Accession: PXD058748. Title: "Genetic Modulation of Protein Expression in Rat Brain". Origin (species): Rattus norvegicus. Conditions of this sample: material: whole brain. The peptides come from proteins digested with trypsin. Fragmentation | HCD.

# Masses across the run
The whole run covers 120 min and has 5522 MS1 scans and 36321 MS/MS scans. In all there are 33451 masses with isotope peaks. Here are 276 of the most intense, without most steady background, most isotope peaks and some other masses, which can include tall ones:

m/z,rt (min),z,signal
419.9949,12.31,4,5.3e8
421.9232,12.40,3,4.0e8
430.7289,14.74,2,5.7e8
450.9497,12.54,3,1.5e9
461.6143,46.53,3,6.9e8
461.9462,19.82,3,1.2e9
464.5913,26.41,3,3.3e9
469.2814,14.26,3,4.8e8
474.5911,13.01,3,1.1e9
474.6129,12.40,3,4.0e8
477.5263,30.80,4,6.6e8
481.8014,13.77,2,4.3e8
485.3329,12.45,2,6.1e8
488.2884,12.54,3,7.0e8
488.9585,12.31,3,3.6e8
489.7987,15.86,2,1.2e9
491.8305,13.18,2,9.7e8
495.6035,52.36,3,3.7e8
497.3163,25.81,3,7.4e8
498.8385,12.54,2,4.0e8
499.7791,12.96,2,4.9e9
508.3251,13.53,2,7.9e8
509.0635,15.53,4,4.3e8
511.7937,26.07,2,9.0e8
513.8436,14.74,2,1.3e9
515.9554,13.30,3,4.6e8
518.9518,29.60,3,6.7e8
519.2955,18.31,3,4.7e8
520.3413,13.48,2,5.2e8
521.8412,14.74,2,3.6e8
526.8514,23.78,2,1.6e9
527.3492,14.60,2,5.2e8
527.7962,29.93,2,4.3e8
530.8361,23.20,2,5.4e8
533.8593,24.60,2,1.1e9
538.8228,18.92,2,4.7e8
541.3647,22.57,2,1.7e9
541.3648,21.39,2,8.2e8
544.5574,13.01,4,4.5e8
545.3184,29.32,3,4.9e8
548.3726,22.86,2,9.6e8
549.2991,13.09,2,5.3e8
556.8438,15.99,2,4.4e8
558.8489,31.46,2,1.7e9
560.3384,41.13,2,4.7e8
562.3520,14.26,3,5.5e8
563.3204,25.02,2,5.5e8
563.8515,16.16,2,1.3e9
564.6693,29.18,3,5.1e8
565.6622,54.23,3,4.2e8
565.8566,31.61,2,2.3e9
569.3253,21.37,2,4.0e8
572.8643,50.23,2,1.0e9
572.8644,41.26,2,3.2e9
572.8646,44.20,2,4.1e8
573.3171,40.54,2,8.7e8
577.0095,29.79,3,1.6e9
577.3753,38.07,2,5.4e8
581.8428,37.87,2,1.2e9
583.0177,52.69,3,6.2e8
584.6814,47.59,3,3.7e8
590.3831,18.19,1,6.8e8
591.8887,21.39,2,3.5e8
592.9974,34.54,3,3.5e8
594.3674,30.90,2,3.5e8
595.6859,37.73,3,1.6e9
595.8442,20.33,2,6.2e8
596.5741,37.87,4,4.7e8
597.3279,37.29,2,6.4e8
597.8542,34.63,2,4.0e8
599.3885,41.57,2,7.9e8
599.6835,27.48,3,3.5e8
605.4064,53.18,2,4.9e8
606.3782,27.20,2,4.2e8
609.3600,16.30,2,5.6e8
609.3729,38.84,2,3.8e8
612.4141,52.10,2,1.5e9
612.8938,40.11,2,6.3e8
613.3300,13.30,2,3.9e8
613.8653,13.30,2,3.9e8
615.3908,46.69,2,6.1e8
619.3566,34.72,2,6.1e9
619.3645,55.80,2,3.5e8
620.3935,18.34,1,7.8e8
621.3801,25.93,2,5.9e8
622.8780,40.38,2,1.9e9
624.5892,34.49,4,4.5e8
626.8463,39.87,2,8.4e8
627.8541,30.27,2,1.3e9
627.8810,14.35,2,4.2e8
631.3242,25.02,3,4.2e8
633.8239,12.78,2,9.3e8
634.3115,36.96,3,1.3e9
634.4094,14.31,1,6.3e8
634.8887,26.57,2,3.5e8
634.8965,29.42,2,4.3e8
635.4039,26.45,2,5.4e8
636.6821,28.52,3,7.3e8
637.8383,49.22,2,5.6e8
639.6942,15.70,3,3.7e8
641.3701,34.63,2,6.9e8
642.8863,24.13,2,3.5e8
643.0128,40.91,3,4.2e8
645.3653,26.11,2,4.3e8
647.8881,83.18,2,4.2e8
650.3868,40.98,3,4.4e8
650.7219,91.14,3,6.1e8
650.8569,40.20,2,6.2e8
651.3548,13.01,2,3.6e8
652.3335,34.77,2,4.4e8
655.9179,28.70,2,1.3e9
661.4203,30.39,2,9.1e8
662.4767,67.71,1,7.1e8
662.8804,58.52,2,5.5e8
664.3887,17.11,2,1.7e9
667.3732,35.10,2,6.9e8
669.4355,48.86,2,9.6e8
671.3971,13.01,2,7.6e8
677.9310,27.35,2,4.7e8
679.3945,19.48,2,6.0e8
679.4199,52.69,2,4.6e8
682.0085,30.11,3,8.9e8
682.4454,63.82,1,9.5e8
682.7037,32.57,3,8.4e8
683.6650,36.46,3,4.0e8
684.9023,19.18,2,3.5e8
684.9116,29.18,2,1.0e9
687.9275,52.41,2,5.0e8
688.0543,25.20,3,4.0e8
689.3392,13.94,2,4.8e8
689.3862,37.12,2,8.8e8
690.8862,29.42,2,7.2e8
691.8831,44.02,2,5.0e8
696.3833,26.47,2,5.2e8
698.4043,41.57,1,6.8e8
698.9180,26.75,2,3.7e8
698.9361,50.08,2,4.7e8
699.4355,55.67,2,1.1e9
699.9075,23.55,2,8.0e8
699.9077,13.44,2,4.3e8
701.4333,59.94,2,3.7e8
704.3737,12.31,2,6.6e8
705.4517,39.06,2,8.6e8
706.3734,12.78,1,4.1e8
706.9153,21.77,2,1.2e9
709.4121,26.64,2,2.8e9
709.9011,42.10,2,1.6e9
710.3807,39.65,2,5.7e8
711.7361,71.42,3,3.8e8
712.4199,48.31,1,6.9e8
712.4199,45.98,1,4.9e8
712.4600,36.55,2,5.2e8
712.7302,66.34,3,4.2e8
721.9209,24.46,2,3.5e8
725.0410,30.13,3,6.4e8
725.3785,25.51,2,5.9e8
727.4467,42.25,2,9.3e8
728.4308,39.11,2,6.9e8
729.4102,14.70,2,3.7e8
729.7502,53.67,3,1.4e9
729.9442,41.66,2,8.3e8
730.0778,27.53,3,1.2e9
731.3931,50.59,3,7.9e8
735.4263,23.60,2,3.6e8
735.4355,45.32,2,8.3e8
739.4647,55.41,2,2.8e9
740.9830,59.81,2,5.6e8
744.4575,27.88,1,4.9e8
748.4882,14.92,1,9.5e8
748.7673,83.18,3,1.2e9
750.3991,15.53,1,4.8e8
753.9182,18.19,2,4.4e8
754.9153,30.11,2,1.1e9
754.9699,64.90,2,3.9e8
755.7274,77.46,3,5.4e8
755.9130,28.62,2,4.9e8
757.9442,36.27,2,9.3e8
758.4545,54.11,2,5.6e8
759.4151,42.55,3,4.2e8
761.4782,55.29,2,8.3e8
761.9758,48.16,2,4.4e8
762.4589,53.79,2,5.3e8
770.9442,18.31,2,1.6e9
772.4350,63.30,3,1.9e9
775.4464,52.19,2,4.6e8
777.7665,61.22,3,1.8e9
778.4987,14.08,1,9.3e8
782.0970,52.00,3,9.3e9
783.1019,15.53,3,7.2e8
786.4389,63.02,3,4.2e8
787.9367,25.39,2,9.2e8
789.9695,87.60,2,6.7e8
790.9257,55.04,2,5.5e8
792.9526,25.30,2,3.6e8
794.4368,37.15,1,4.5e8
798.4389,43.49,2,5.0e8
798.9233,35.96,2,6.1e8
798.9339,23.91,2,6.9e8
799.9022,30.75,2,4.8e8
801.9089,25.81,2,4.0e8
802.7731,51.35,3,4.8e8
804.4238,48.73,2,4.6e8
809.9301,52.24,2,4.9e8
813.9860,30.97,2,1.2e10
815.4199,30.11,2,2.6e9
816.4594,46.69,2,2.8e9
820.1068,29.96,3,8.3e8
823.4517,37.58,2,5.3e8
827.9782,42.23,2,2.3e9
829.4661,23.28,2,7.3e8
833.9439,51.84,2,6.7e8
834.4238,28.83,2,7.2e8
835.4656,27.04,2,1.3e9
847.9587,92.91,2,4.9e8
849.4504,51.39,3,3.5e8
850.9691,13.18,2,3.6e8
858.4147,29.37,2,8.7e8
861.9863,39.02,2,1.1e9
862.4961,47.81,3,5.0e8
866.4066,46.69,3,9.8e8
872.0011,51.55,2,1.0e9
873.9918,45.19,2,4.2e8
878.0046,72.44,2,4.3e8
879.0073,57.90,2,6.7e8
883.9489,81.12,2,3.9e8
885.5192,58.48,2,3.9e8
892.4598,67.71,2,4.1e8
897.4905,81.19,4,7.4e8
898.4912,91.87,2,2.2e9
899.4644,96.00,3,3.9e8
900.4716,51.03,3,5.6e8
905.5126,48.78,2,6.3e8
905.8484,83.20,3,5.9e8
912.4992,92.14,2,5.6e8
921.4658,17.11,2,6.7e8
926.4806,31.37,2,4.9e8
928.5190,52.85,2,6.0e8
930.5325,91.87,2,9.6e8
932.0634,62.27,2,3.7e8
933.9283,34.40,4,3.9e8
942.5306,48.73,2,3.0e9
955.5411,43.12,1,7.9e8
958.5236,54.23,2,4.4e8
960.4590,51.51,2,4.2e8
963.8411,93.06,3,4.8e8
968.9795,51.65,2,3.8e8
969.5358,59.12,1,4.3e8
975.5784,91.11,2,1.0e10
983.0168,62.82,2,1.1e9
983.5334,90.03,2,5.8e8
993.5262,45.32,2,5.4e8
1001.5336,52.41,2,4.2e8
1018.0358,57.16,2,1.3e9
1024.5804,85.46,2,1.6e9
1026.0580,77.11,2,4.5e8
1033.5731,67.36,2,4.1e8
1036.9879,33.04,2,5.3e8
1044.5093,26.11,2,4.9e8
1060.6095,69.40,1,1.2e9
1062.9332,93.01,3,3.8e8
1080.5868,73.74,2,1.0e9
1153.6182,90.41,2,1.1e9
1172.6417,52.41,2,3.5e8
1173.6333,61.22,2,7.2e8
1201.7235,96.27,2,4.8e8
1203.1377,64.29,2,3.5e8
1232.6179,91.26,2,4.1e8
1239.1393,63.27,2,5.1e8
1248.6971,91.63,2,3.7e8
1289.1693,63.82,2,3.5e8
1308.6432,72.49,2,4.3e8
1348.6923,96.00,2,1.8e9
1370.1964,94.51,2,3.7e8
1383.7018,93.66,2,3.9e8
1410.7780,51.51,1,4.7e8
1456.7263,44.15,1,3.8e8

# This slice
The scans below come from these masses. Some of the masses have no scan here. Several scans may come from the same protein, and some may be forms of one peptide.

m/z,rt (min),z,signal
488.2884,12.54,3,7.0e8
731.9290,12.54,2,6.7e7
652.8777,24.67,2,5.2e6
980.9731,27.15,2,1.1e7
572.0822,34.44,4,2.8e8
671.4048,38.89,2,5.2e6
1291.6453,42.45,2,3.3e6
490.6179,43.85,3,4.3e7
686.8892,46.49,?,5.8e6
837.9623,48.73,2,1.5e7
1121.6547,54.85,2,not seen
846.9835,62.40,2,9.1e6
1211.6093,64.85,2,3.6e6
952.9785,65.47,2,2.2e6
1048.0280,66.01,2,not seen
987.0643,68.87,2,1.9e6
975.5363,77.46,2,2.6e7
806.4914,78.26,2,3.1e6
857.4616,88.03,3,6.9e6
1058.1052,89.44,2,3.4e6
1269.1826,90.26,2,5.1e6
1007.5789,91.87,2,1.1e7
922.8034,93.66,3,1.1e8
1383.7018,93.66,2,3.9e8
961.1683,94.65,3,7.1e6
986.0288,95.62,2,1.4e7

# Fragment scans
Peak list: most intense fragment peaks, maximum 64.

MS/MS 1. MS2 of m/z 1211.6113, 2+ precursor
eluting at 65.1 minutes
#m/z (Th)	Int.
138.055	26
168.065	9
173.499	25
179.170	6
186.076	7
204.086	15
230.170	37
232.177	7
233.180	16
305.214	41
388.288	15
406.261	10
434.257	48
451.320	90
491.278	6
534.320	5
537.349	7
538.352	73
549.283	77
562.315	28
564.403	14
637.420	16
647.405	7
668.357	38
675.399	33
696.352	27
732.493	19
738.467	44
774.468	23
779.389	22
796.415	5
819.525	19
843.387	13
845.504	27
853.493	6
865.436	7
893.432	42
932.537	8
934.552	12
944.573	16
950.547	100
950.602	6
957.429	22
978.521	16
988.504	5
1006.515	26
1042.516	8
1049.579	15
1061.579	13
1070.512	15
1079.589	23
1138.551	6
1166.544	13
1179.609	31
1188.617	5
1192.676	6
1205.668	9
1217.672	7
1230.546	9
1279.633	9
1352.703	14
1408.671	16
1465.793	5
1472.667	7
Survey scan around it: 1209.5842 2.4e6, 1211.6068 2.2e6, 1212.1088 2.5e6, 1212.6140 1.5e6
Assignment: [TMTpro]-EDFM[Oxidation]NIC[Carbamidomethyl]IEPDTVSK[TMTpro] - confident
Annotation:
ion	m/z
tag ion	305.21
a1+	406.26
b1+	434.26
y1+	451.32
y2+	538.35
b2+	549.28
y3+	637.42
a3+	668.36
b3+	696.35
y4+	738.47
b4-CH4SO+	779.39
b4+	843.39
y5+	853.49
b5-CH4SO+	893.43
y6-H2O+	932.54
y6+	950.55
b5+	957.43
b6-CH4SO+	1006.52
a6+	1042.52
y7-H2O+	1061.58
b6+	1070.51
y7+	1079.59
b7-CH4SO+	1166.54
p-CH4SO++	1179.61
y8+	1192.68
b7+	1230.55
b8-CH4SO+	1279.63
y9+	1352.70
b9-CH4SO+	1408.67
y10+	1465.79
b9+	1472.67

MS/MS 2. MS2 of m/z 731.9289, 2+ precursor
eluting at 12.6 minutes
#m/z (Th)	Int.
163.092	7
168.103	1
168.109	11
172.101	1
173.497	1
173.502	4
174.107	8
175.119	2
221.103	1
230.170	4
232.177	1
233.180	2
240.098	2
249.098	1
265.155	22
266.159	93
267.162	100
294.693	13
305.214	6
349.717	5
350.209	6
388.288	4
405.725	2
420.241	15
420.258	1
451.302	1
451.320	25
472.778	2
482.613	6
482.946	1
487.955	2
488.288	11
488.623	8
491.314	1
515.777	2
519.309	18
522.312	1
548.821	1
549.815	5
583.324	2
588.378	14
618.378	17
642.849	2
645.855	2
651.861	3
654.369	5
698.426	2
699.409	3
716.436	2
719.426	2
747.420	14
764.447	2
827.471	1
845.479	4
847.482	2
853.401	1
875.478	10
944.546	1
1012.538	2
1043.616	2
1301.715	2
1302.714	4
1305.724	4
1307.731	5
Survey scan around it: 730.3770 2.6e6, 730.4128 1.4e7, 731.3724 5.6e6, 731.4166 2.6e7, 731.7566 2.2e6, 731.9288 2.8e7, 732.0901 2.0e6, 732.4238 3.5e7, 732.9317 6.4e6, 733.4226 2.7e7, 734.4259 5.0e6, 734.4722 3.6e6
Assignment: [TMTpro]-DVVEQHK[TMTpro] - confident
Annotation:
ion	m/z
tag ion	305.21
b1+	420.24
y1+	451.32
y5++	472.78
a2+	491.31
b2+	519.31
y6++	522.31
y2+	588.38
b3+	618.38
y3-H2O+	698.43
y3-NH3+	699.41
y3+	716.44
a4+	719.43
b4+	747.42
y4-H2O+	827.47
y4+	845.48
a5+	847.48
b5+	875.48
y5+	944.55
b6+	1012.54
y6+	1043.62

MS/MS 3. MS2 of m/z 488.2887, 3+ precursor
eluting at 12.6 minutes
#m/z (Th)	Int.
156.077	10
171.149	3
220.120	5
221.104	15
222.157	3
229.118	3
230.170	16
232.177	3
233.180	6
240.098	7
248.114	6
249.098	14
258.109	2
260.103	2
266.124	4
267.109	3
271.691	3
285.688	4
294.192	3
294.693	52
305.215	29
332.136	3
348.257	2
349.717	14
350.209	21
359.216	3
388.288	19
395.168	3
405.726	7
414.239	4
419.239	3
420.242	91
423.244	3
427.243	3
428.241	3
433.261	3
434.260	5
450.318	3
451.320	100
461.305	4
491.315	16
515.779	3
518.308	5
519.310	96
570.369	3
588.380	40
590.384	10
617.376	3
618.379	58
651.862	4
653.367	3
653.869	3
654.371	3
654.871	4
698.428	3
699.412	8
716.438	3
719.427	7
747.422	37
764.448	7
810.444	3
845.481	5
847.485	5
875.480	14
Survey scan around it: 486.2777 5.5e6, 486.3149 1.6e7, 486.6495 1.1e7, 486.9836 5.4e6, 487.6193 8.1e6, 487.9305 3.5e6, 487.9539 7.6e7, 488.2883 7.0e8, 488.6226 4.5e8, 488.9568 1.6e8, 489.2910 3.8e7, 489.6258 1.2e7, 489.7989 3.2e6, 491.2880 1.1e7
Same neutral mass as scan 2, in a different charge state and at about the same time. Shared peaks include scan 2's b2+, b3+, b4+, b5+, y1+, y2+, y3+ and y4+.
Assignment: [TMTpro]-DVVEQHK[TMTpro] - confident
Annotation:
ion	m/z
VE internal	229.12
EQ-H2O internal	240.10
EQ internal	258.11
QH internal	266.12
y2++	294.69
tag ion	305.22
y3-NH3++	350.21
EQH internal	395.17
y4-H2O++	414.24
b1+	420.24
y4++	423.24
y1+	451.32
a2+	491.32
b2+	519.31
y2-H2O+	570.37
y2+	588.38
a3+	590.38
b3+	618.38
y3-H2O+	698.43
y3-NH3+	699.41
y3+	716.44
a4+	719.43
b4+	747.42
y4+	845.48
a5+	847.49
b5+	875.48

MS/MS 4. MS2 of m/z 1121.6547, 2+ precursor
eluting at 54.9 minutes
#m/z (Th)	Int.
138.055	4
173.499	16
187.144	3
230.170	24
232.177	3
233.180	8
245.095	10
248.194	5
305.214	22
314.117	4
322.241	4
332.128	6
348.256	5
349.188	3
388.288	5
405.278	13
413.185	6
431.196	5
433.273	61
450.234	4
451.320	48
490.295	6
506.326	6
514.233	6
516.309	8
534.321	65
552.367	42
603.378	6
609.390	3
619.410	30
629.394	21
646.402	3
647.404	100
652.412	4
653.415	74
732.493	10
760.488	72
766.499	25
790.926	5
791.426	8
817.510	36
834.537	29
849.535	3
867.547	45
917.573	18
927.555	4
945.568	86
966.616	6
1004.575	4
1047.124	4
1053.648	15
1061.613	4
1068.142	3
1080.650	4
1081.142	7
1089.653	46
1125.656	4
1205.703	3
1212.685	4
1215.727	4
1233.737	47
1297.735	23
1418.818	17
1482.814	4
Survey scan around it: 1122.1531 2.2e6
Assignment: [TMTpro]-QTIIGQPM[Oxidation]SVTITTK[TMTpro] - confident
Annotation:
ion	m/z
PM[Oxidation] internal	245.10
tag ion	305.21
PM[Oxidation]S-H2O internal	314.12
PM[Oxidation]S internal	332.13
a1+	405.28
PM[Oxidation]SV internal	431.20
b1+	433.27
y1+	451.32
a2+	506.33
b2-H2O+	516.31
b2+	534.32
y2+	552.37
a3+	619.41
b3-H2O+	629.39
b3+	647.40
y3+	653.42
a4+	732.49
b4+	760.49
y4+	766.50
b5+	817.51
y5-H2O+	849.54
y5+	867.55
a6+	917.57
b6-H2O+	927.56
b6+	945.57
y6+	966.62
y7+	1053.65
p-CH4SO++	1089.65
b8-CH4SO+	1125.66
b9-CH4SO+	1212.69
y9-CH4SO+	1233.74
y9+	1297.74
y11-CH4SO+	1418.82
y11+	1482.81

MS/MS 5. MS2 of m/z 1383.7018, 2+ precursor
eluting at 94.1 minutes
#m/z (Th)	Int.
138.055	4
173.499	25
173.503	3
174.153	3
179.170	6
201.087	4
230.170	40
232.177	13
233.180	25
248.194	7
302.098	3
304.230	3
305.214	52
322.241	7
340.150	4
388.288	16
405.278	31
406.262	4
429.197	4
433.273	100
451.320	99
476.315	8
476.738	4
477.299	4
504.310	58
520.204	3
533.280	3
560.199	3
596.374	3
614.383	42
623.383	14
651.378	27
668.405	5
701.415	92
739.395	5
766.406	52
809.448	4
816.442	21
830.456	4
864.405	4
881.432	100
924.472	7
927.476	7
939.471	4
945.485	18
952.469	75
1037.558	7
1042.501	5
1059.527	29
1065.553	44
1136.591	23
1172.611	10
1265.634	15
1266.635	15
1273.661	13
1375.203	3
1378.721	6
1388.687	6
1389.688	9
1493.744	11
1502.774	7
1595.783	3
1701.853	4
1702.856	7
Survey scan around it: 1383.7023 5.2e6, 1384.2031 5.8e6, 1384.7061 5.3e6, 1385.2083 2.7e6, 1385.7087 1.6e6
Assignment: [TMTpro]-QAFDDAIAELDTLNEDSYK[TMTpro] - confident
Annotation:
ion	m/z
AE internal	201.09
DDA internal	302.10
tag ion	305.21
a1+	405.28
AELD internal	429.20
b1+	433.27
y1+	451.32
a2+	476.32
b2+	504.31
y2-H2O+	596.37
y2+	614.38
a3+	623.38
b3+	651.38
y3+	701.42
b4+	766.41
y4+	816.44
b5-NH3+	864.41
b5+	881.43
a6+	924.47
y5-H2O+	927.48
y5+	945.49
b6+	952.47
a7+	1037.56
y6-NH3+	1042.50
y6+	1059.53
b7+	1065.55
b8+	1136.59
y7+	1172.61
b9+	1265.63
b9+ 13C	1266.64
y8+	1273.66
b10+	1378.72
y9+	1388.69
y9+ 13C	1389.69
b11+	1493.74
y12+	1701.85
y12+ 13C	1702.86

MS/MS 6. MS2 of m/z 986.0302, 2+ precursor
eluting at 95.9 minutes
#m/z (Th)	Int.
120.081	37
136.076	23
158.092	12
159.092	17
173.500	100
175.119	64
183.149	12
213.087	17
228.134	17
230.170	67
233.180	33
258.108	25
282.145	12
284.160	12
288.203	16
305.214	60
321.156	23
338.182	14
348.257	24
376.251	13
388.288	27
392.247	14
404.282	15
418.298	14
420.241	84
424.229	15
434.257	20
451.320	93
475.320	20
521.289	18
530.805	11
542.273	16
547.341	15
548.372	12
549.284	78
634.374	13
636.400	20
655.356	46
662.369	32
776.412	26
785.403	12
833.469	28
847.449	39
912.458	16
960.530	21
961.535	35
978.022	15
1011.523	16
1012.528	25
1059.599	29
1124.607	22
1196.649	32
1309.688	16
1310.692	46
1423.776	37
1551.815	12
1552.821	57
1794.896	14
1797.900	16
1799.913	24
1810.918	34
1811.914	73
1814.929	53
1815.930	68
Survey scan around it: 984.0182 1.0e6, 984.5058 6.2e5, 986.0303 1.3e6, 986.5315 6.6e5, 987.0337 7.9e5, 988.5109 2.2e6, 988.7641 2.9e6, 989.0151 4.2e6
Assignment: [TMTpro]-DEINALVQELGFYR - confident
Annotation:
ion	m/z
F immonium	120.08
Y immonium	136.08
y1-NH3+	158.09
y1+	175.12
tag ion	305.21
y2-NH3+	321.16
y2+	338.18
a1+	392.25
b1+	420.24
a2+	521.29
y4+	542.27
b2+	549.28
a3+	634.37
y5+	655.36
b3+	662.37
b4+	776.41
b5+	847.45
y7+	912.46
b6+	960.53
y8+	1011.52
b7+	1059.60
y9+	1124.61
y11+	1309.69
y13+	1551.82

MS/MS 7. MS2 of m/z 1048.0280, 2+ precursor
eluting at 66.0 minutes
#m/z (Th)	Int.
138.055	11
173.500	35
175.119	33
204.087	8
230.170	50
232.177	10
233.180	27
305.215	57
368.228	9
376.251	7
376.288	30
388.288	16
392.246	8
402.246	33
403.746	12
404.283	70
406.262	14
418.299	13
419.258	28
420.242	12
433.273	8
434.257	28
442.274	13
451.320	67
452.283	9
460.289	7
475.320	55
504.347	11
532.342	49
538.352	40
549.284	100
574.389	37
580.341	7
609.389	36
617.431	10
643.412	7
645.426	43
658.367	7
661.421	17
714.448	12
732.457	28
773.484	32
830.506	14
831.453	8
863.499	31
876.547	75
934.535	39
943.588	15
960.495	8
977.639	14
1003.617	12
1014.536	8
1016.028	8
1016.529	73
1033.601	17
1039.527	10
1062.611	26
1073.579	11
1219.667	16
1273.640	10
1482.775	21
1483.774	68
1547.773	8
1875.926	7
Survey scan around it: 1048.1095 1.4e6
Assignment: [TMTpro]-EDPLGGSLVM[Oxidation]VC[Carbamidomethyl]DINR - fairly confident
Annotation:
ion	m/z
y1+	175.12
tag ion	305.22
y3+	402.25
a1+	406.26
b1+	434.26
b2+	549.28
b7+	960.50
p-CH4SO++	1016.03
b8+	1073.58
y14-CH4SO+	1482.78

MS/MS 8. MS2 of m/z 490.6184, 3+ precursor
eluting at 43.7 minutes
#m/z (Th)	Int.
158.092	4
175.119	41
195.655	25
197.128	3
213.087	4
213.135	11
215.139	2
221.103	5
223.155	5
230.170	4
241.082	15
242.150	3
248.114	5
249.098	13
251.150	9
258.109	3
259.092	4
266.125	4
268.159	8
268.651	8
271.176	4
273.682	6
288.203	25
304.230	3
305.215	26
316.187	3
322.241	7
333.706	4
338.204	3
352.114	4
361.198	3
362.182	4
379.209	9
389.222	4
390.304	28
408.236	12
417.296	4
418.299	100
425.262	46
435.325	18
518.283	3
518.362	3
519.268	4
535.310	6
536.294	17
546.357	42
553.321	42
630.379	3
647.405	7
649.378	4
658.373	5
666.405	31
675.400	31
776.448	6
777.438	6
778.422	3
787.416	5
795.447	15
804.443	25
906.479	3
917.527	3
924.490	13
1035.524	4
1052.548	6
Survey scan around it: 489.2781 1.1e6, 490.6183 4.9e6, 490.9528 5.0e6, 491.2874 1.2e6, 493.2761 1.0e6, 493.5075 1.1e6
Assignment: [TMTpro]-LQEEQSK[TMTpro] - tentative
Annotation:
ion	m/z
EE-H2O internal	241.08
QE internal	258.11
EE internal	259.09
tag ion	305.22
y3++	333.71
y4-H2O++	389.22
a1+	390.30
b1+	418.30
a2+	518.36
b2+	546.36
a3+	647.41
y3-NH3+	649.38
b3-NH3+	658.37
y3+	666.41
b3+	675.40
a4+	776.45
y4-H2O+	777.44
y4-NH3+	778.42
b4-NH3+	787.42
y4+	795.45
b4+	804.44
y5-H2O+	906.48
y5+	924.49
y6-NH3+	1035.52
y6+	1052.55

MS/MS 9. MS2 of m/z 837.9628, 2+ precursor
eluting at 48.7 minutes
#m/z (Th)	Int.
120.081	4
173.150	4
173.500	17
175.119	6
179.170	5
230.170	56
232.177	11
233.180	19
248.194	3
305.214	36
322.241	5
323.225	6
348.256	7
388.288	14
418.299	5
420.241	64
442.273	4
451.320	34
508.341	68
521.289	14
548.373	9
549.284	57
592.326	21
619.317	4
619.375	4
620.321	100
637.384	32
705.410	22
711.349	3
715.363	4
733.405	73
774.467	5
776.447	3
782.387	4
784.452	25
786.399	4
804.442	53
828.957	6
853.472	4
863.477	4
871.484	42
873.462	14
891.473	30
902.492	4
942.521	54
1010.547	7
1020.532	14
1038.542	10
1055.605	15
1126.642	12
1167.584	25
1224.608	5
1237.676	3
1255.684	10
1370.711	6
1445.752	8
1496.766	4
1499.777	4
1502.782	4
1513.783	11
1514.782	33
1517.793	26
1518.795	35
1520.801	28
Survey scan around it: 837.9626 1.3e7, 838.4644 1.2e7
Assignment: [TMTpro]-DEAIASFEGK[TMTpro] - confident
Annotation:
ion	m/z
F immonium	120.08
tag ion	305.21
b1+	420.24
y1+	451.32
y2+	508.34
a2+	521.29
b2+	549.28
a3+	592.33
y3-H2O+	619.38
b3+	620.32
y3+	637.38
a4+	705.41
b4+	733.41
a5+	776.45
y4+	784.45
b5+	804.44
p-H2O++	828.96
y5-H2O+	853.47
a6+	863.48
y5+	871.48
b6-H2O+	873.46
b6+	891.47
y6+	942.52
a7+	1010.55
b7-H2O+	1020.53
b7+	1038.54
y7+	1055.61
y8+	1126.64
b8+	1167.58
b9+	1224.61
y9-H2O+	1237.68
y9+	1255.68

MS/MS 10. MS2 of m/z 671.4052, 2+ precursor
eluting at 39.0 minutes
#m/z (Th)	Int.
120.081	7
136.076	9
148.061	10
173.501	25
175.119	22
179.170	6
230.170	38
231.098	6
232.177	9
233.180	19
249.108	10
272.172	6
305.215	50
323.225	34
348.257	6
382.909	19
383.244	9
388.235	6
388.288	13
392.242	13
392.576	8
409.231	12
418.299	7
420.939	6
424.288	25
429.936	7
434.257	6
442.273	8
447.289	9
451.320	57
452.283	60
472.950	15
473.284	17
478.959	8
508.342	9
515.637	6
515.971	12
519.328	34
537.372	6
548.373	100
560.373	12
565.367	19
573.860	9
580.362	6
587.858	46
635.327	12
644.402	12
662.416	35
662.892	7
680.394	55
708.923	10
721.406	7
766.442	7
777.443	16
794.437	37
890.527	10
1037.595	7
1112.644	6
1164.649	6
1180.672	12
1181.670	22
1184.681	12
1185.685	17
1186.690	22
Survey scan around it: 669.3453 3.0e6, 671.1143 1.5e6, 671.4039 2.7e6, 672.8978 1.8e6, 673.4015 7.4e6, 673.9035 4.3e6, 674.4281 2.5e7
Assignment: [TMTpro]-FLPDGGK[TMTpro] - confident
Annotation:
ion	m/z
F immonium	120.08
tag ion	305.22
a1+	424.29
y1+	451.32
b1+	452.28
y2+	508.34
a2+	537.37
b2+	565.37
b3+	662.42
p-NH3++	662.89
y4+	680.39
b4+	777.44
y6+	890.53

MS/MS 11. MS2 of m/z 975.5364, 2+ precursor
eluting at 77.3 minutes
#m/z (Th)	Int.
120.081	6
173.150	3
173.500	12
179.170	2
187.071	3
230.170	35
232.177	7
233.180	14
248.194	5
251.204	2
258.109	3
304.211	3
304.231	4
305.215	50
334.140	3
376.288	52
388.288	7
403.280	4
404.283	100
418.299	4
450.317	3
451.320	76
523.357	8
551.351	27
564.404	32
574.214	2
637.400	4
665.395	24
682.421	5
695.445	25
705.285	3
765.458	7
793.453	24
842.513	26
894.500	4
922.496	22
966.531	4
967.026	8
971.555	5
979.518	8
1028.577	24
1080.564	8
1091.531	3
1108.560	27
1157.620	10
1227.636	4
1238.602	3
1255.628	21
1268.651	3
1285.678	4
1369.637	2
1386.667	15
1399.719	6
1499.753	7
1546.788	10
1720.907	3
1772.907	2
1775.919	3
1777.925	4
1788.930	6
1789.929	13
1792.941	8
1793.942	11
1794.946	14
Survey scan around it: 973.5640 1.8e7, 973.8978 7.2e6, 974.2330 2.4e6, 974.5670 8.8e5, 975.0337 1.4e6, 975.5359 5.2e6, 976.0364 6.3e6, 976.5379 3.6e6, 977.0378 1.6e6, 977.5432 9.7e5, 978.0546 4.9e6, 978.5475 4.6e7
Assignment: [TMTpro]-VFNQEGEFMLK[TMTpro] - confident
Annotation:
ion	m/z
F immonium	120.08
EG internal	187.07
QE internal	258.11
tag ion	305.22
GEF internal	334.14
a1+	376.29
b1+	404.28
y1+	451.32
a2+	523.36
b2+	551.35
y2+	564.40
a3+	637.40
b3+	665.40
y3+	695.45
a4+	765.46
b4+	793.45
y4+	842.51
a5+	894.50
b5+	922.50
p-H2O++	966.53
p-NH3++	967.03
y5+	971.56
b6+	979.52
y6+	1028.58
a7+	1080.56
b7-NH3+	1091.53
b7+	1108.56
y7+	1157.62
a8+	1227.64
b8-NH3+	1238.60
b8+	1255.63
y8-NH3+	1268.65
y8+	1285.68
b9-NH3+	1369.64
b9+	1386.67
y9+	1399.72
b10+	1499.75
y10+	1546.79

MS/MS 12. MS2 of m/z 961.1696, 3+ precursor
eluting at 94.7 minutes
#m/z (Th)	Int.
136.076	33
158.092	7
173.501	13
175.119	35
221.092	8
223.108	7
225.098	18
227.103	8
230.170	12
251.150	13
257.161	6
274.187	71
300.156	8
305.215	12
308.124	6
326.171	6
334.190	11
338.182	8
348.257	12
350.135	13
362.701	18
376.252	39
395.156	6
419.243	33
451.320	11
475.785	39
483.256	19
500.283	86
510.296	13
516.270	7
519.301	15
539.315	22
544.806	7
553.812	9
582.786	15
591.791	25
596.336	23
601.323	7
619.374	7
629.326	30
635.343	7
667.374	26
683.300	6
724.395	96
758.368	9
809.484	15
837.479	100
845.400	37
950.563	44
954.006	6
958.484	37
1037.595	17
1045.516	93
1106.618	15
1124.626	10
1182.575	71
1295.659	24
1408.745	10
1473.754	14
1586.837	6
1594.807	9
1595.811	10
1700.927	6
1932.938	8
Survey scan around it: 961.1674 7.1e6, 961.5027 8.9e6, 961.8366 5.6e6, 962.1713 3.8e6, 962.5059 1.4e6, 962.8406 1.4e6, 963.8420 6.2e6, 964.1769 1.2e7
Assignment: [TMTpro]-AYGAGLLSSYGELLHSLSEEPEVR - confident
Annotation:
ion	m/z
Y immonium	136.08
y1-NH3+	158.09
y1+	175.12
YG internal	221.09
HS internal	225.10
EP internal	227.10
LH internal	251.15
y2-NH3+	257.16
y2+	274.19
GEL internal	300.16
tag ion	305.22
SYG internal	308.12
PEV internal	326.17
LHS internal	338.18
a1+	348.26
YGE internal	350.14
b1+	376.25
SSYG internal	395.16
y4-NH3+	483.26
y4+	500.28
b2+	539.32
y10-H2O++	582.79
y10++	591.79
b3+	596.34
y5+	629.33
b4+	667.37
b5+	724.40
y6+	758.37
a6+	809.48
b6+	837.48
y7+	845.40
b7+	950.56
y8+	958.48
b8+	1037.60
y9+	1045.52
b9-H2O+	1106.62
b9+	1124.63
y10+	1182.58
y11+	1295.66
y12+	1408.75
b12+	1473.75
b13+	1586.84
y14+	1594.81
y14+ 13C	1595.81

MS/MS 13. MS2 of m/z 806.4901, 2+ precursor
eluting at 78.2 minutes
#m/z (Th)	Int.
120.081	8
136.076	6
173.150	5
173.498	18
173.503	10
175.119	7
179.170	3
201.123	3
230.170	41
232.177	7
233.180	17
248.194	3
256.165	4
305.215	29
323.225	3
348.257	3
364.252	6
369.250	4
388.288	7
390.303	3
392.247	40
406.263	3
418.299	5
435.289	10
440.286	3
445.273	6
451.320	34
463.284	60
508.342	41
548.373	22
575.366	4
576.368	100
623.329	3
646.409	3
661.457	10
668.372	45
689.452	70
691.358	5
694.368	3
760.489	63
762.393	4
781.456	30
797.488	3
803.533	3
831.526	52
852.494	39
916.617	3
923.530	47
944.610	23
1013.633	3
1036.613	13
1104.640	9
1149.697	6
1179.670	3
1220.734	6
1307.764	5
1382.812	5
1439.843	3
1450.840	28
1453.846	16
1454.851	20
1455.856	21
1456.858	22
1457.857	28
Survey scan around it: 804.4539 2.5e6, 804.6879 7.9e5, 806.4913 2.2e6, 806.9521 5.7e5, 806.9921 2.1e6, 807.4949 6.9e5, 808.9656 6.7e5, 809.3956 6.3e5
Assignment: [TMTpro]-SALIAALC[Carbamidomethyl]GK[TMTpro] - confident
Annotation:
ion	m/z
IAA internal	256.17
tag ion	305.22
a1+	364.25
ALIA internal	369.25
b1+	392.25
a2+	435.29
b2-H2O+	445.27
y1+	451.32
b2+	463.28
y2+	508.34
a3+	548.37
b3+	576.37
a4+	661.46
y3+	668.37
b4+	689.45
b5+	760.49
y4+	781.46
p-H2O++	797.49
a6+	803.53
b6+	831.53
y5+	852.49
a7+	916.62
y6+	923.53
b7+	944.61
y7+	1036.61
b8+	1104.64
y8+	1149.70
y9+	1220.73

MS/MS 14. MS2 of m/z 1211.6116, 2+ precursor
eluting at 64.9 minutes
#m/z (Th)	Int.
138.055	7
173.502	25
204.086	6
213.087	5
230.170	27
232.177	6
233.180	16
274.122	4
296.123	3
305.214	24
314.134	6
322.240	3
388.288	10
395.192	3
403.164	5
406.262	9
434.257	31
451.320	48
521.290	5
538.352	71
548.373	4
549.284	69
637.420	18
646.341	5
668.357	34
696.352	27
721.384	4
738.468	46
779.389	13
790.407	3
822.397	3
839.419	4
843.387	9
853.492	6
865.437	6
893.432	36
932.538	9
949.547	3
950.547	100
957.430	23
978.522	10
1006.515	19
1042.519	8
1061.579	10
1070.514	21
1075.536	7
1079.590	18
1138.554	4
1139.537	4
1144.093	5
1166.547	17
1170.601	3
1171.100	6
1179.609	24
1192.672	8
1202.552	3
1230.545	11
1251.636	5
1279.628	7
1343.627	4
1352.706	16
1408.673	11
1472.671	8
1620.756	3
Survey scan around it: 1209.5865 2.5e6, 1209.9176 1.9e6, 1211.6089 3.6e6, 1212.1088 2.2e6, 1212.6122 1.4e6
Same precursor as scan 1 and at about the same time. The peaks in common include scan 1's y2+, y3+, y4+, y5+, y6+, y7+, y8+ and y9+.
Assignment: [TMTpro]-EDFM[Oxidation]NIC[Carbamidomethyl]IEPDTVSK[TMTpro] - confident
Annotation:
ion	m/z
PD internal	213.09
IC[Carbamidomethyl] internal	274.12
PDT-H2O internal	296.12
tag ion	305.21
PDT internal	314.13
C[Carbamidomethyl]IE internal	403.16
a1+	406.26
b1+	434.26
y1+	451.32
a2+	521.29
y2+	538.35
b2+	549.28
y3+	637.42
a3+	668.36
b3+	696.35
y4+	738.47
b4-CH4SO+	779.39
b4+	843.39
y5+	853.49
b5-CH4SO+	893.43
y6-H2O+	932.54
y6+	950.55
b5+	957.43
b6-CH4SO+	1006.52
a6+	1042.52
y7-H2O+	1061.58
b6+	1070.51
y7+	1079.59
b7-CH4SO+	1166.55
p-CH4SO++	1179.61
y8+	1192.67
a7+	1202.55
b7+	1230.55
b8-CH4SO+	1279.63
b8+	1343.63
y9+	1352.71
b9-CH4SO+	1408.67
b9+	1472.67
b11-CH4SO+	1620.76

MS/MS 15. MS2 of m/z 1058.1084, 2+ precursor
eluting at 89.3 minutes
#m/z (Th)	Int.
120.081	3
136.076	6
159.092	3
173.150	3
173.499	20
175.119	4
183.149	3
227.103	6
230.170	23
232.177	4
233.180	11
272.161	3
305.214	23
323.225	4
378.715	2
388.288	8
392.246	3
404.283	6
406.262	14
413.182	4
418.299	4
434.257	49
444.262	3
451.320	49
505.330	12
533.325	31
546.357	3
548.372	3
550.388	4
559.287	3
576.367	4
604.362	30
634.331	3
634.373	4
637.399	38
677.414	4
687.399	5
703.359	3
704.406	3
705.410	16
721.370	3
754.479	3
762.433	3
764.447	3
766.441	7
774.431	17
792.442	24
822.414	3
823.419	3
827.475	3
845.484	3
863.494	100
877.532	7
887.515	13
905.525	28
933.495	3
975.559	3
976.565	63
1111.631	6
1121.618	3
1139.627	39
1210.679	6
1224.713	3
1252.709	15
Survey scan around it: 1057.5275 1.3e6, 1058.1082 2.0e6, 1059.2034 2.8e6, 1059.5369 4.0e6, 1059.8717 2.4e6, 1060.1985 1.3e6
Assignment: [TMTpro]-EVATSLAYLPEWK[TMTpro] - fairly confident
Annotation:
ion	m/z
Y immonium	136.08
W immonium	159.09
PE internal	227.10
VAT internal	272.16
tag ion	305.21
a1+	406.26
PEW internal	413.18
b1+	434.26
y1+	451.32
a2+	505.33
b2+	533.33
a3+	576.37
b3+	604.36
y2+	637.40
a4+	677.41
b4-H2O+	687.40
b4+	705.41
a5+	764.45
y3+	766.44
b5-H2O+	774.43
b5+	792.44
y4-H2O+	845.48
y4+	863.49
a6+	877.53
b6-H2O+	887.52
b6+	905.53
b7+	976.57
a8+	1111.63
b8-H2O+	1121.62
b8+	1139.63
y7+	1210.68
a9+	1224.71
b9+	1252.71

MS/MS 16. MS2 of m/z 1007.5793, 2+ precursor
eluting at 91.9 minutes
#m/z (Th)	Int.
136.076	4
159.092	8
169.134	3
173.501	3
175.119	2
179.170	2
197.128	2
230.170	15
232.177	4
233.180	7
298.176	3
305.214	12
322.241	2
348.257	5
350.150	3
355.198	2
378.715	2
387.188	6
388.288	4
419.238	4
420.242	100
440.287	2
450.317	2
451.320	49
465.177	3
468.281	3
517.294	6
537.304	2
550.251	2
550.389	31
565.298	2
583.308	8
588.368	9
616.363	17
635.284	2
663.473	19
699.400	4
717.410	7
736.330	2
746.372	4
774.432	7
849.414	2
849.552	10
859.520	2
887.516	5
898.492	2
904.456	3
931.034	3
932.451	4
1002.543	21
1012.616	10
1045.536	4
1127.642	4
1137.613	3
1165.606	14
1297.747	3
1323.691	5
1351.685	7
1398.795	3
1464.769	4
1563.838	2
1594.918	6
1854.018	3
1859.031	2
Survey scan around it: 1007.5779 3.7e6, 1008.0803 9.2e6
Assignment: [TMTpro]-DPVTGLDYWIVK[TMTpro] - confident
Annotation:
ion	m/z
Y immonium	136.08
W immonium	159.09
PV-CO internal	169.13
PV internal	197.13
PVT internal	298.18
tag ion	305.21
YW internal	350.15
PVTG internal	355.20
TGLD internal	387.19
b1+	420.24
y1+	451.32
DYW internal	465.18
PVTGL internal	468.28
b2+	517.29
y2+	550.39
PVTGLD internal	583.31
a3+	588.37
b3+	616.36
y3+	663.47
b4-H2O+	699.40
b4+	717.41
b5+	774.43
y4+	849.55
a6+	859.52
b6+	887.52
b7+	1002.54
y5+	1012.62
y6+	1127.64
a8+	1137.61
b8+	1165.61
y8+	1297.75
a9+	1323.69
b9+	1351.69
y9+	1398.80
b10+	1464.77
b11+	1563.84
y11+	1594.92

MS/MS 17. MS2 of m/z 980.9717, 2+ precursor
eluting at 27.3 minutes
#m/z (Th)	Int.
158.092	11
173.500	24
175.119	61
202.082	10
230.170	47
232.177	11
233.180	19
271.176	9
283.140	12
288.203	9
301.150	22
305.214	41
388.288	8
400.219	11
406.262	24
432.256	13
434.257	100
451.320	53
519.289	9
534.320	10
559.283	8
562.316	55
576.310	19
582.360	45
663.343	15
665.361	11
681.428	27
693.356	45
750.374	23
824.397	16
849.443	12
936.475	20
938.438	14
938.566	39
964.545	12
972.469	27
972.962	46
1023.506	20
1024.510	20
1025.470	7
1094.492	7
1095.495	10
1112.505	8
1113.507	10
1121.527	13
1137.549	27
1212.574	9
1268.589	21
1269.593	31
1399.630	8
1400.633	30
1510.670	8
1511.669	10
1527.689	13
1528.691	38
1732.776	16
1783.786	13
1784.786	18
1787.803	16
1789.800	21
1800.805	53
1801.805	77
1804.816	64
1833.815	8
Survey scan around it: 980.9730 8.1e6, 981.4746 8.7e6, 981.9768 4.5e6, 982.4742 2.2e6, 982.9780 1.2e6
Assignment: [TMTpro]-EQMMNSSVSSGSGSLR - confident
Annotation:
ion	m/z
y1-NH3+	158.09
y1+	175.12
NS internal	202.08
y2-NH3+	271.18
y2+	288.20
tag ion	305.21
a1+	406.26
y4+	432.26
b1+	434.26
y5+	519.29
a2+	534.32
y6-NH3+	559.28
b2+	562.32
y6+	576.31
y7+	663.34
a3+	665.36
b3+	693.36
y8+	750.37
b4+	824.40
y9+	849.44
y10+	936.48
b5+	938.44
y11+	1023.51
y11+ 13C	1024.51
b6+	1025.47
b7-H2O+	1094.49
b7-H2O+ 13C	1095.50
b7+	1112.51
b7+ 13C	1113.51
y12+	1137.55
y13+	1268.59
y13+ 13C	1269.59
y14+	1399.63
y15-NH3+	1510.67
b12-H2O+	1511.67
y15+	1527.69

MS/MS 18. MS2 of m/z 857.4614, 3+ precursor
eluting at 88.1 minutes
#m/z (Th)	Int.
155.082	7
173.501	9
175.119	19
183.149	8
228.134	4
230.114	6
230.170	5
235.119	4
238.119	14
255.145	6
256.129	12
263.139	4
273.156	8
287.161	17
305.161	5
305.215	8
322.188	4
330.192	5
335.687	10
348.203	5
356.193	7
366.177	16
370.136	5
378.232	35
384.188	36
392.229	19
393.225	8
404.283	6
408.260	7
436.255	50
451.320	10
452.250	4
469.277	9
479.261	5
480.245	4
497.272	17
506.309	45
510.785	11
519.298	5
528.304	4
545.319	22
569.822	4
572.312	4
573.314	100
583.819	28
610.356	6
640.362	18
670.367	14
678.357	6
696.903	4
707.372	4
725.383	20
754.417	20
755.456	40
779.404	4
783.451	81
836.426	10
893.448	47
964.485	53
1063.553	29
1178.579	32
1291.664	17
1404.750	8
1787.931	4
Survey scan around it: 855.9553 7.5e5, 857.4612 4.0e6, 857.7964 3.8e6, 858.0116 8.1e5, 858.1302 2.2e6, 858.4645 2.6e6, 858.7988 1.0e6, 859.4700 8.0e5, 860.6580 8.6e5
Assignment: [TMTpro]-MHPLPGTQLLDVAGGTGDIAFR - confident
Annotation:
ion	m/z
PG internal	155.08
y1+	175.12
VAG internal	228.13
TQ internal	230.11
HP internal	235.12
PGT-H2O internal	238.12
PGT internal	256.13
b2++	287.16
y2-NH3+	305.16
tag ion	305.22
y2+	322.19
b3++	335.69
HPL internal	348.20
PGTQ internal	384.19
b4++	392.23
y3+	393.23
a1+	408.26
b1+	436.26
PGTQL internal	497.27
y4+	506.31
b7-H2O++	510.79
a2+	545.32
b2+	573.31
b8++	583.82
PGTQLL internal	610.36
b9++	640.36
b3+	670.37
y6+	678.36
b10++	696.90
b11++	754.42
a4+	755.46
y7+	779.40
b4+	783.45
y8+	836.43
y9+	893.45
y10+	964.49
y11+	1063.55
y12+	1178.58
y13+	1291.66
y14+	1404.75
y18+	1787.93

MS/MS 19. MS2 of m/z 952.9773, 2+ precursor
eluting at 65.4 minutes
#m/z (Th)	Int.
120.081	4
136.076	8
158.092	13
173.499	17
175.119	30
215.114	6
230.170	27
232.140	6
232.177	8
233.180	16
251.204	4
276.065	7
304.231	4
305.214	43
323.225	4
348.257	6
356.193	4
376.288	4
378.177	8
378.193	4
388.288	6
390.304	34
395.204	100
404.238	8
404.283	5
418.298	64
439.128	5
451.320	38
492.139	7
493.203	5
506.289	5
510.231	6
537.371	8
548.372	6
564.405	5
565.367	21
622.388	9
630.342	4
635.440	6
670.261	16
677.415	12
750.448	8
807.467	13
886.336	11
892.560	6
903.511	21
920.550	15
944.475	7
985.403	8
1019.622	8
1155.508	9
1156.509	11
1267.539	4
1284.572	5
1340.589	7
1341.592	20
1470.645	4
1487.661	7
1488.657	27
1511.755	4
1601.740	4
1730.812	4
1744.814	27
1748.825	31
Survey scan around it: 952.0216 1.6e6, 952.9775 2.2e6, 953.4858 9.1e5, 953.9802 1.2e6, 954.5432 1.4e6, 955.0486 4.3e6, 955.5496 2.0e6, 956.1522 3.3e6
Assignment: [TMTpro]-LFGQGLVSEC[Carbamidomethyl]DYGR - confident
Annotation:
ion	m/z
F immonium	120.08
Y immonium	136.08
y1-NH3+	158.09
y1+	175.12
y2-NH3+	215.11
y2+	232.14
C[Carbamidomethyl]D internal	276.07
tag ion	305.21
GQGL internal	356.19
y3-NH3+	378.18
a1+	390.30
y3+	395.20
b1+	418.30
C[Carbamidomethyl]DY internal	439.13
SEC[Carbamidomethyl]D internal	492.14
y8++	493.20
y4+	510.23
a2+	537.37
b2+	565.37
b3+	622.39
y5+	670.26
b4+	750.45
b5+	807.47
y7+	886.34
a6+	892.56
b6+	920.55
y8+	985.40
b7+	1019.62
y10+	1155.51
y10+ 13C	1156.51
y12+	1340.59
y13+	1487.66

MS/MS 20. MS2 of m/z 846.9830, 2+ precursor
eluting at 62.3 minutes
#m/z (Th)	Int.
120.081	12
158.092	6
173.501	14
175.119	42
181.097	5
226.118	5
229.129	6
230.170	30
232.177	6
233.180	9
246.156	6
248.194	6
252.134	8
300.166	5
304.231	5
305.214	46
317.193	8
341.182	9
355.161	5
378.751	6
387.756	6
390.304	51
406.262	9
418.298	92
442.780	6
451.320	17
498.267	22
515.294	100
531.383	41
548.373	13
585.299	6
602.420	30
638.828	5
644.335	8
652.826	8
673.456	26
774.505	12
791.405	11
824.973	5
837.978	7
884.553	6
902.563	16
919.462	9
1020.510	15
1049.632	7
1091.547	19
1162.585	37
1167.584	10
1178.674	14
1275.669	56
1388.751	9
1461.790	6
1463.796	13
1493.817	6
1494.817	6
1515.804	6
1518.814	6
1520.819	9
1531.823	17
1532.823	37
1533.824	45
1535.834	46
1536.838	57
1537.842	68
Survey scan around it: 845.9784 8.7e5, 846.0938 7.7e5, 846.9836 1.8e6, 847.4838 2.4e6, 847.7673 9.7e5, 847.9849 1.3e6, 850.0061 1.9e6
Assignment: [TMTpro]-ILAATQFEPTAAR - confident
Annotation:
ion	m/z
F immonium	120.08
y1-NH3+	158.09
y1+	175.12
y2-NH3+	229.13
y2+	246.16
y3-NH3+	300.17
tag ion	305.21
y3+	317.19
PTAA internal	341.18
a1+	390.30
b1+	418.30
y5-NH3+	498.27
y5+	515.29
b2+	531.38
b3+	602.42
y6+	644.34
b4+	673.46
b5+	774.51
y7+	791.41
p-H2O++	837.98
b6-H2O+	884.55
b6+	902.56
y8+	919.46
y9+	1020.51
b7+	1049.63
y10+	1091.55
y11+	1162.59
b8+	1178.67
y12+	1275.67

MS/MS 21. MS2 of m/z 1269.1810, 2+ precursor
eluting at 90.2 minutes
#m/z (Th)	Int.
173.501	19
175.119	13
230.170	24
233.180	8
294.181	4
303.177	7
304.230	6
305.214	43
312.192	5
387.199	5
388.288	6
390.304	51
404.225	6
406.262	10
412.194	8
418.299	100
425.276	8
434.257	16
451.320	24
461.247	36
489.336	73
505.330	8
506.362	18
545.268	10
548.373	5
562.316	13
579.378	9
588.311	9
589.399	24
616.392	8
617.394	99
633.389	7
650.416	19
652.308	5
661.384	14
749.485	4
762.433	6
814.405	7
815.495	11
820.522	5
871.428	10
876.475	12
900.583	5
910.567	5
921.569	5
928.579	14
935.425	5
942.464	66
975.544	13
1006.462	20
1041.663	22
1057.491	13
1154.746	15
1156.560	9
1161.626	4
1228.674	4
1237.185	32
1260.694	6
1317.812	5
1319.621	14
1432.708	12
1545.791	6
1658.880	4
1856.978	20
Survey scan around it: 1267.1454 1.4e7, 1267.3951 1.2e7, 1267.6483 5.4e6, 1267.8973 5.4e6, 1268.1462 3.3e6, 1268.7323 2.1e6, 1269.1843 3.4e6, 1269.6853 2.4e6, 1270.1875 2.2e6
Assignment: [TMTpro]-IAQPTLLLYVDAGPETM[Oxidation]TQR - confident
Annotation:
ion	m/z
y1+	175.12
PTL-H2O internal	294.18
y2+	303.18
tag ion	305.21
PTL internal	312.19
y3-NH3+	387.20
a1+	390.30
y3+	404.23
b1+	418.30
PTLL internal	425.28
b2+	489.34
y5-CH4SO+	588.31
a3+	589.40
b3+	617.39
y5+	652.31
y7-CH4SO+	814.41
b5+	815.50
y8-CH4SO+	871.43
a6+	900.58
b6-H2O+	910.57
b6+	928.58
y8+	935.43
y9-CH4SO+	942.46
y9+	1006.46
b7+	1041.66
y10-CH4SO+	1057.49
b8+	1154.75
y11-CH4SO+	1156.56
p-CH4SO++	1237.19
b9+	1317.81
y12-CH4SO+	1319.62
y13-CH4SO+	1432.71
y14-CH4SO+	1545.79
y15-CH4SO+	1658.88
y17-CH4SO+	1856.98

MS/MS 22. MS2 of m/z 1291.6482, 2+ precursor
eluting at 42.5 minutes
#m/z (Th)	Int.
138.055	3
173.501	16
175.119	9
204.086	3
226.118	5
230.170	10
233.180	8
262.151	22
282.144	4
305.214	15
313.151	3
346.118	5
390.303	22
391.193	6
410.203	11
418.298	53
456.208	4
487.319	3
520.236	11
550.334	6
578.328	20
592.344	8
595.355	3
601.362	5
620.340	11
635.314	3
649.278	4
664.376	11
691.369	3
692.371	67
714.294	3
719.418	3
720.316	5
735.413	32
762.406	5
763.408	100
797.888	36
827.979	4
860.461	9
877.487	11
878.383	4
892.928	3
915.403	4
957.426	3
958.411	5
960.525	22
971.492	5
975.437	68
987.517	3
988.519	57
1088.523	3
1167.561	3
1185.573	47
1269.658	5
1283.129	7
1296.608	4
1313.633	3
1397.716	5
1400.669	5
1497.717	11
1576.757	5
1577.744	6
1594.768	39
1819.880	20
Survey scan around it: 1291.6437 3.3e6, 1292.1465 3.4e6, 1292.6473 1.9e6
Assignment: [TMTpro]-LC[Carbamidomethyl]NAPQPPSQPLPGTAEEESR - confident
Annotation:
ion	m/z
y1+	175.12
PQ internal	226.12
y2+	262.15
PPS internal	282.14
tag ion	305.21
PSQ internal	313.15
C[Carbamidomethyl]NA internal	346.12
a1+	390.30
y3+	391.19
QPPS internal	410.20
b1+	418.30
PGTAE internal	456.21
y4+	520.24
a2+	550.33
b2+	578.33
PPSQPL internal	620.34
PQPPSQ internal	635.31
y5+	649.28
a3+	664.38
b3+	692.37
y6+	720.32
a4+	735.41
b4+	763.41
y15++	797.89
b5+	860.46
y8+	878.38
y9-H2O+	957.43
y9-NH3+	958.41
a6+	960.53
b6-NH3+	971.49
y9+	975.44
b6+	988.52
y10+	1088.52
y11-H2O+	1167.56
y11+	1185.57
b9+	1269.66
p-NH3++	1283.13
y12-NH3+	1296.61
y12+	1313.63
b10+	1397.72
y13+	1400.67
y14+	1497.72
y15-H2O+	1576.76
y15-NH3+	1577.74
y15+	1594.77
y17+	1819.88

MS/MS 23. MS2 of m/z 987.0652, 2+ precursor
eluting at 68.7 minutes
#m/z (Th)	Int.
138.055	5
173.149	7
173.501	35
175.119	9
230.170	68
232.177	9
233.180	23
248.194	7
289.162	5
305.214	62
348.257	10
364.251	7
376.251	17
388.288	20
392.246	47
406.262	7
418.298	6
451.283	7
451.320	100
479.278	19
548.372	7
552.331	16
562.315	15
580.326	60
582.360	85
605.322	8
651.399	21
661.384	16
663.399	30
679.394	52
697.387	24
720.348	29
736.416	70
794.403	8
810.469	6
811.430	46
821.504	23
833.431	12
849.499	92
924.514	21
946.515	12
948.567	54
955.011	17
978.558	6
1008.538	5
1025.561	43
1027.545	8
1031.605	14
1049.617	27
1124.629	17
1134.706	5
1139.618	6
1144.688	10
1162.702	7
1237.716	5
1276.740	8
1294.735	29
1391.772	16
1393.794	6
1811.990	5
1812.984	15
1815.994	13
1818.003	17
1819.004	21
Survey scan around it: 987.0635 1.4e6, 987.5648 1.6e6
Assignment: [TMTpro]-SSTVGLVTLNDMK[TMTpro] - confident
Annotation:
ion	m/z
tag ion	305.21
a1+	364.25
b1+	392.25
a2+	451.28
y1+	451.32
b2+	479.28
a3+	552.33
b3-H2O+	562.32
b3+	580.33
y2+	582.36
a4+	651.40
b4-H2O+	661.38
b4+	679.39
y3+	697.39
b5+	736.42
y4-NH3+	794.40
y4+	811.43
a6+	821.50
b6+	849.50
y5+	924.51
b7+	948.57
p-NH3++	978.56
y6-NH3+	1008.54
y6+	1025.56
b8-H2O+	1031.61
b8+	1049.62
y7+	1124.63
a9+	1134.71
b9-H2O+	1144.69
b9+	1162.70
y8+	1237.72
b10+	1276.74
y9+	1294.74
b11+	1391.77
y10+	1393.79

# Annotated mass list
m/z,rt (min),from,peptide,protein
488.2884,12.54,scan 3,[TMTpro]-DVVEQHK[TMTpro],Trim2 (or a close relative)
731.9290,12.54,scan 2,[TMTpro]-DVVEQHK[TMTpro],Trim2 (or a close relative)
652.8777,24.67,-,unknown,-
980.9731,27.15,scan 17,[TMTpro]-EQMMNSSVSSGSGSLR,Dlg1
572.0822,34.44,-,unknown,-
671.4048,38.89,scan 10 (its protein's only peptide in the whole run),[TMTpro]-FLPDGGK[TMTpro],Drosha (rests on one peptide)
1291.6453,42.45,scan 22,[TMTpro]-LC[Carbamidomethyl]NAPQPPSQPLPGTAEEESR,Eml4
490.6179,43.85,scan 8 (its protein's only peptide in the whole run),[TMTpro]-LQEEQSK[TMTpro] (uncertain),"Senp6, if the peptide is right (rests on one peptide)"
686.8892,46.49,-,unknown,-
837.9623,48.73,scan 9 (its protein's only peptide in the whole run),[TMTpro]-DEAIASFEGK[TMTpro],Rufy1 (rests on one peptide)
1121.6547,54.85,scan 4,[TMTpro]-QTIIGQPM[Oxidation]SVTITTK[TMTpro],Trim2
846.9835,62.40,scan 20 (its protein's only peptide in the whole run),[TMTpro]-ILAATQFEPTAAR,Erap1 (rests on one peptide)
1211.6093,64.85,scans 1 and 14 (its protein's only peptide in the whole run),[TMTpro]-EDFM[Oxidation]NIC[Carbamidomethyl]IEPDTVSK[TMTpro],Agk (rests on one peptide)
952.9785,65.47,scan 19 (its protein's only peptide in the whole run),[TMTpro]-LFGQGLVSEC[Carbamidomethyl]DYGR,Cyp46a1 (rests on one peptide)
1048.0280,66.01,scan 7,[TMTpro]-EDPLGGSLVM[Oxidation]VC[Carbamidomethyl]DINR,Coq5
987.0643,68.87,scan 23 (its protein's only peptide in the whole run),[TMTpro]-SSTVGLVTLNDMK[TMTpro],Fam50a (rests on one peptide)
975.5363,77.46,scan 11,[TMTpro]-VFNQEGEFMLK[TMTpro],Trim2
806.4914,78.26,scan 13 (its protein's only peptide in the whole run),[TMTpro]-SALIAALC[Carbamidomethyl]GK[TMTpro],Irgq (rests on one peptide)
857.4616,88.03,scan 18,[TMTpro]-MHPLPGTQLLDVAGGTGDIAFR,Coq5
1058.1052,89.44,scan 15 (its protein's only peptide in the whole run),[TMTpro]-EVATSLAYLPEWK[TMTpro],Tcaf1 (rests on one peptide)
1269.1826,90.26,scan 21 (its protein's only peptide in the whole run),[TMTpro]-IAQPTLLLYVDAGPETM[Oxidation]TQR,Ak1 (rests on one peptide)
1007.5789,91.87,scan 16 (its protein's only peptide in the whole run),[TMTpro]-DPVTGLDYWIVK[TMTpro],Ctsc (rests on one peptide)
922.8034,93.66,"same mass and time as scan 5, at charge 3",[TMTpro]-QAFDDAIAELDTLNEDSYK[TMTpro],Ywhah
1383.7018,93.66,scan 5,[TMTpro]-QAFDDAIAELDTLNEDSYK[TMTpro],Ywhah
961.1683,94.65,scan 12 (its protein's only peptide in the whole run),[TMTpro]-AYGAGLLSSYGELLHSLSEEPEVR,Th (rests on one peptide)
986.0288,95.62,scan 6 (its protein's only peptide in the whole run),[TMTpro]-DEINALVQELGFYR,Selenom (rests on one peptide)

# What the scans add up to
- Scans 2, 3, 4 and 11: 3 peptides of Tripartite motif-containing protein 2 (Trim2, D3ZQG6). These scans cover residues 156-162, 337-351 and 648-658 of its 744 residues. 1 of the peptides could also come from a close relative.
- Scans 7 and 18: 2 peptides of 2-methoxy-6-polyprenyl-1,4-benzoquinol methylase, mitochondrial (Coq5, Q4G064). These scans cover residues 102-123 and 159-174 of its 327 residues.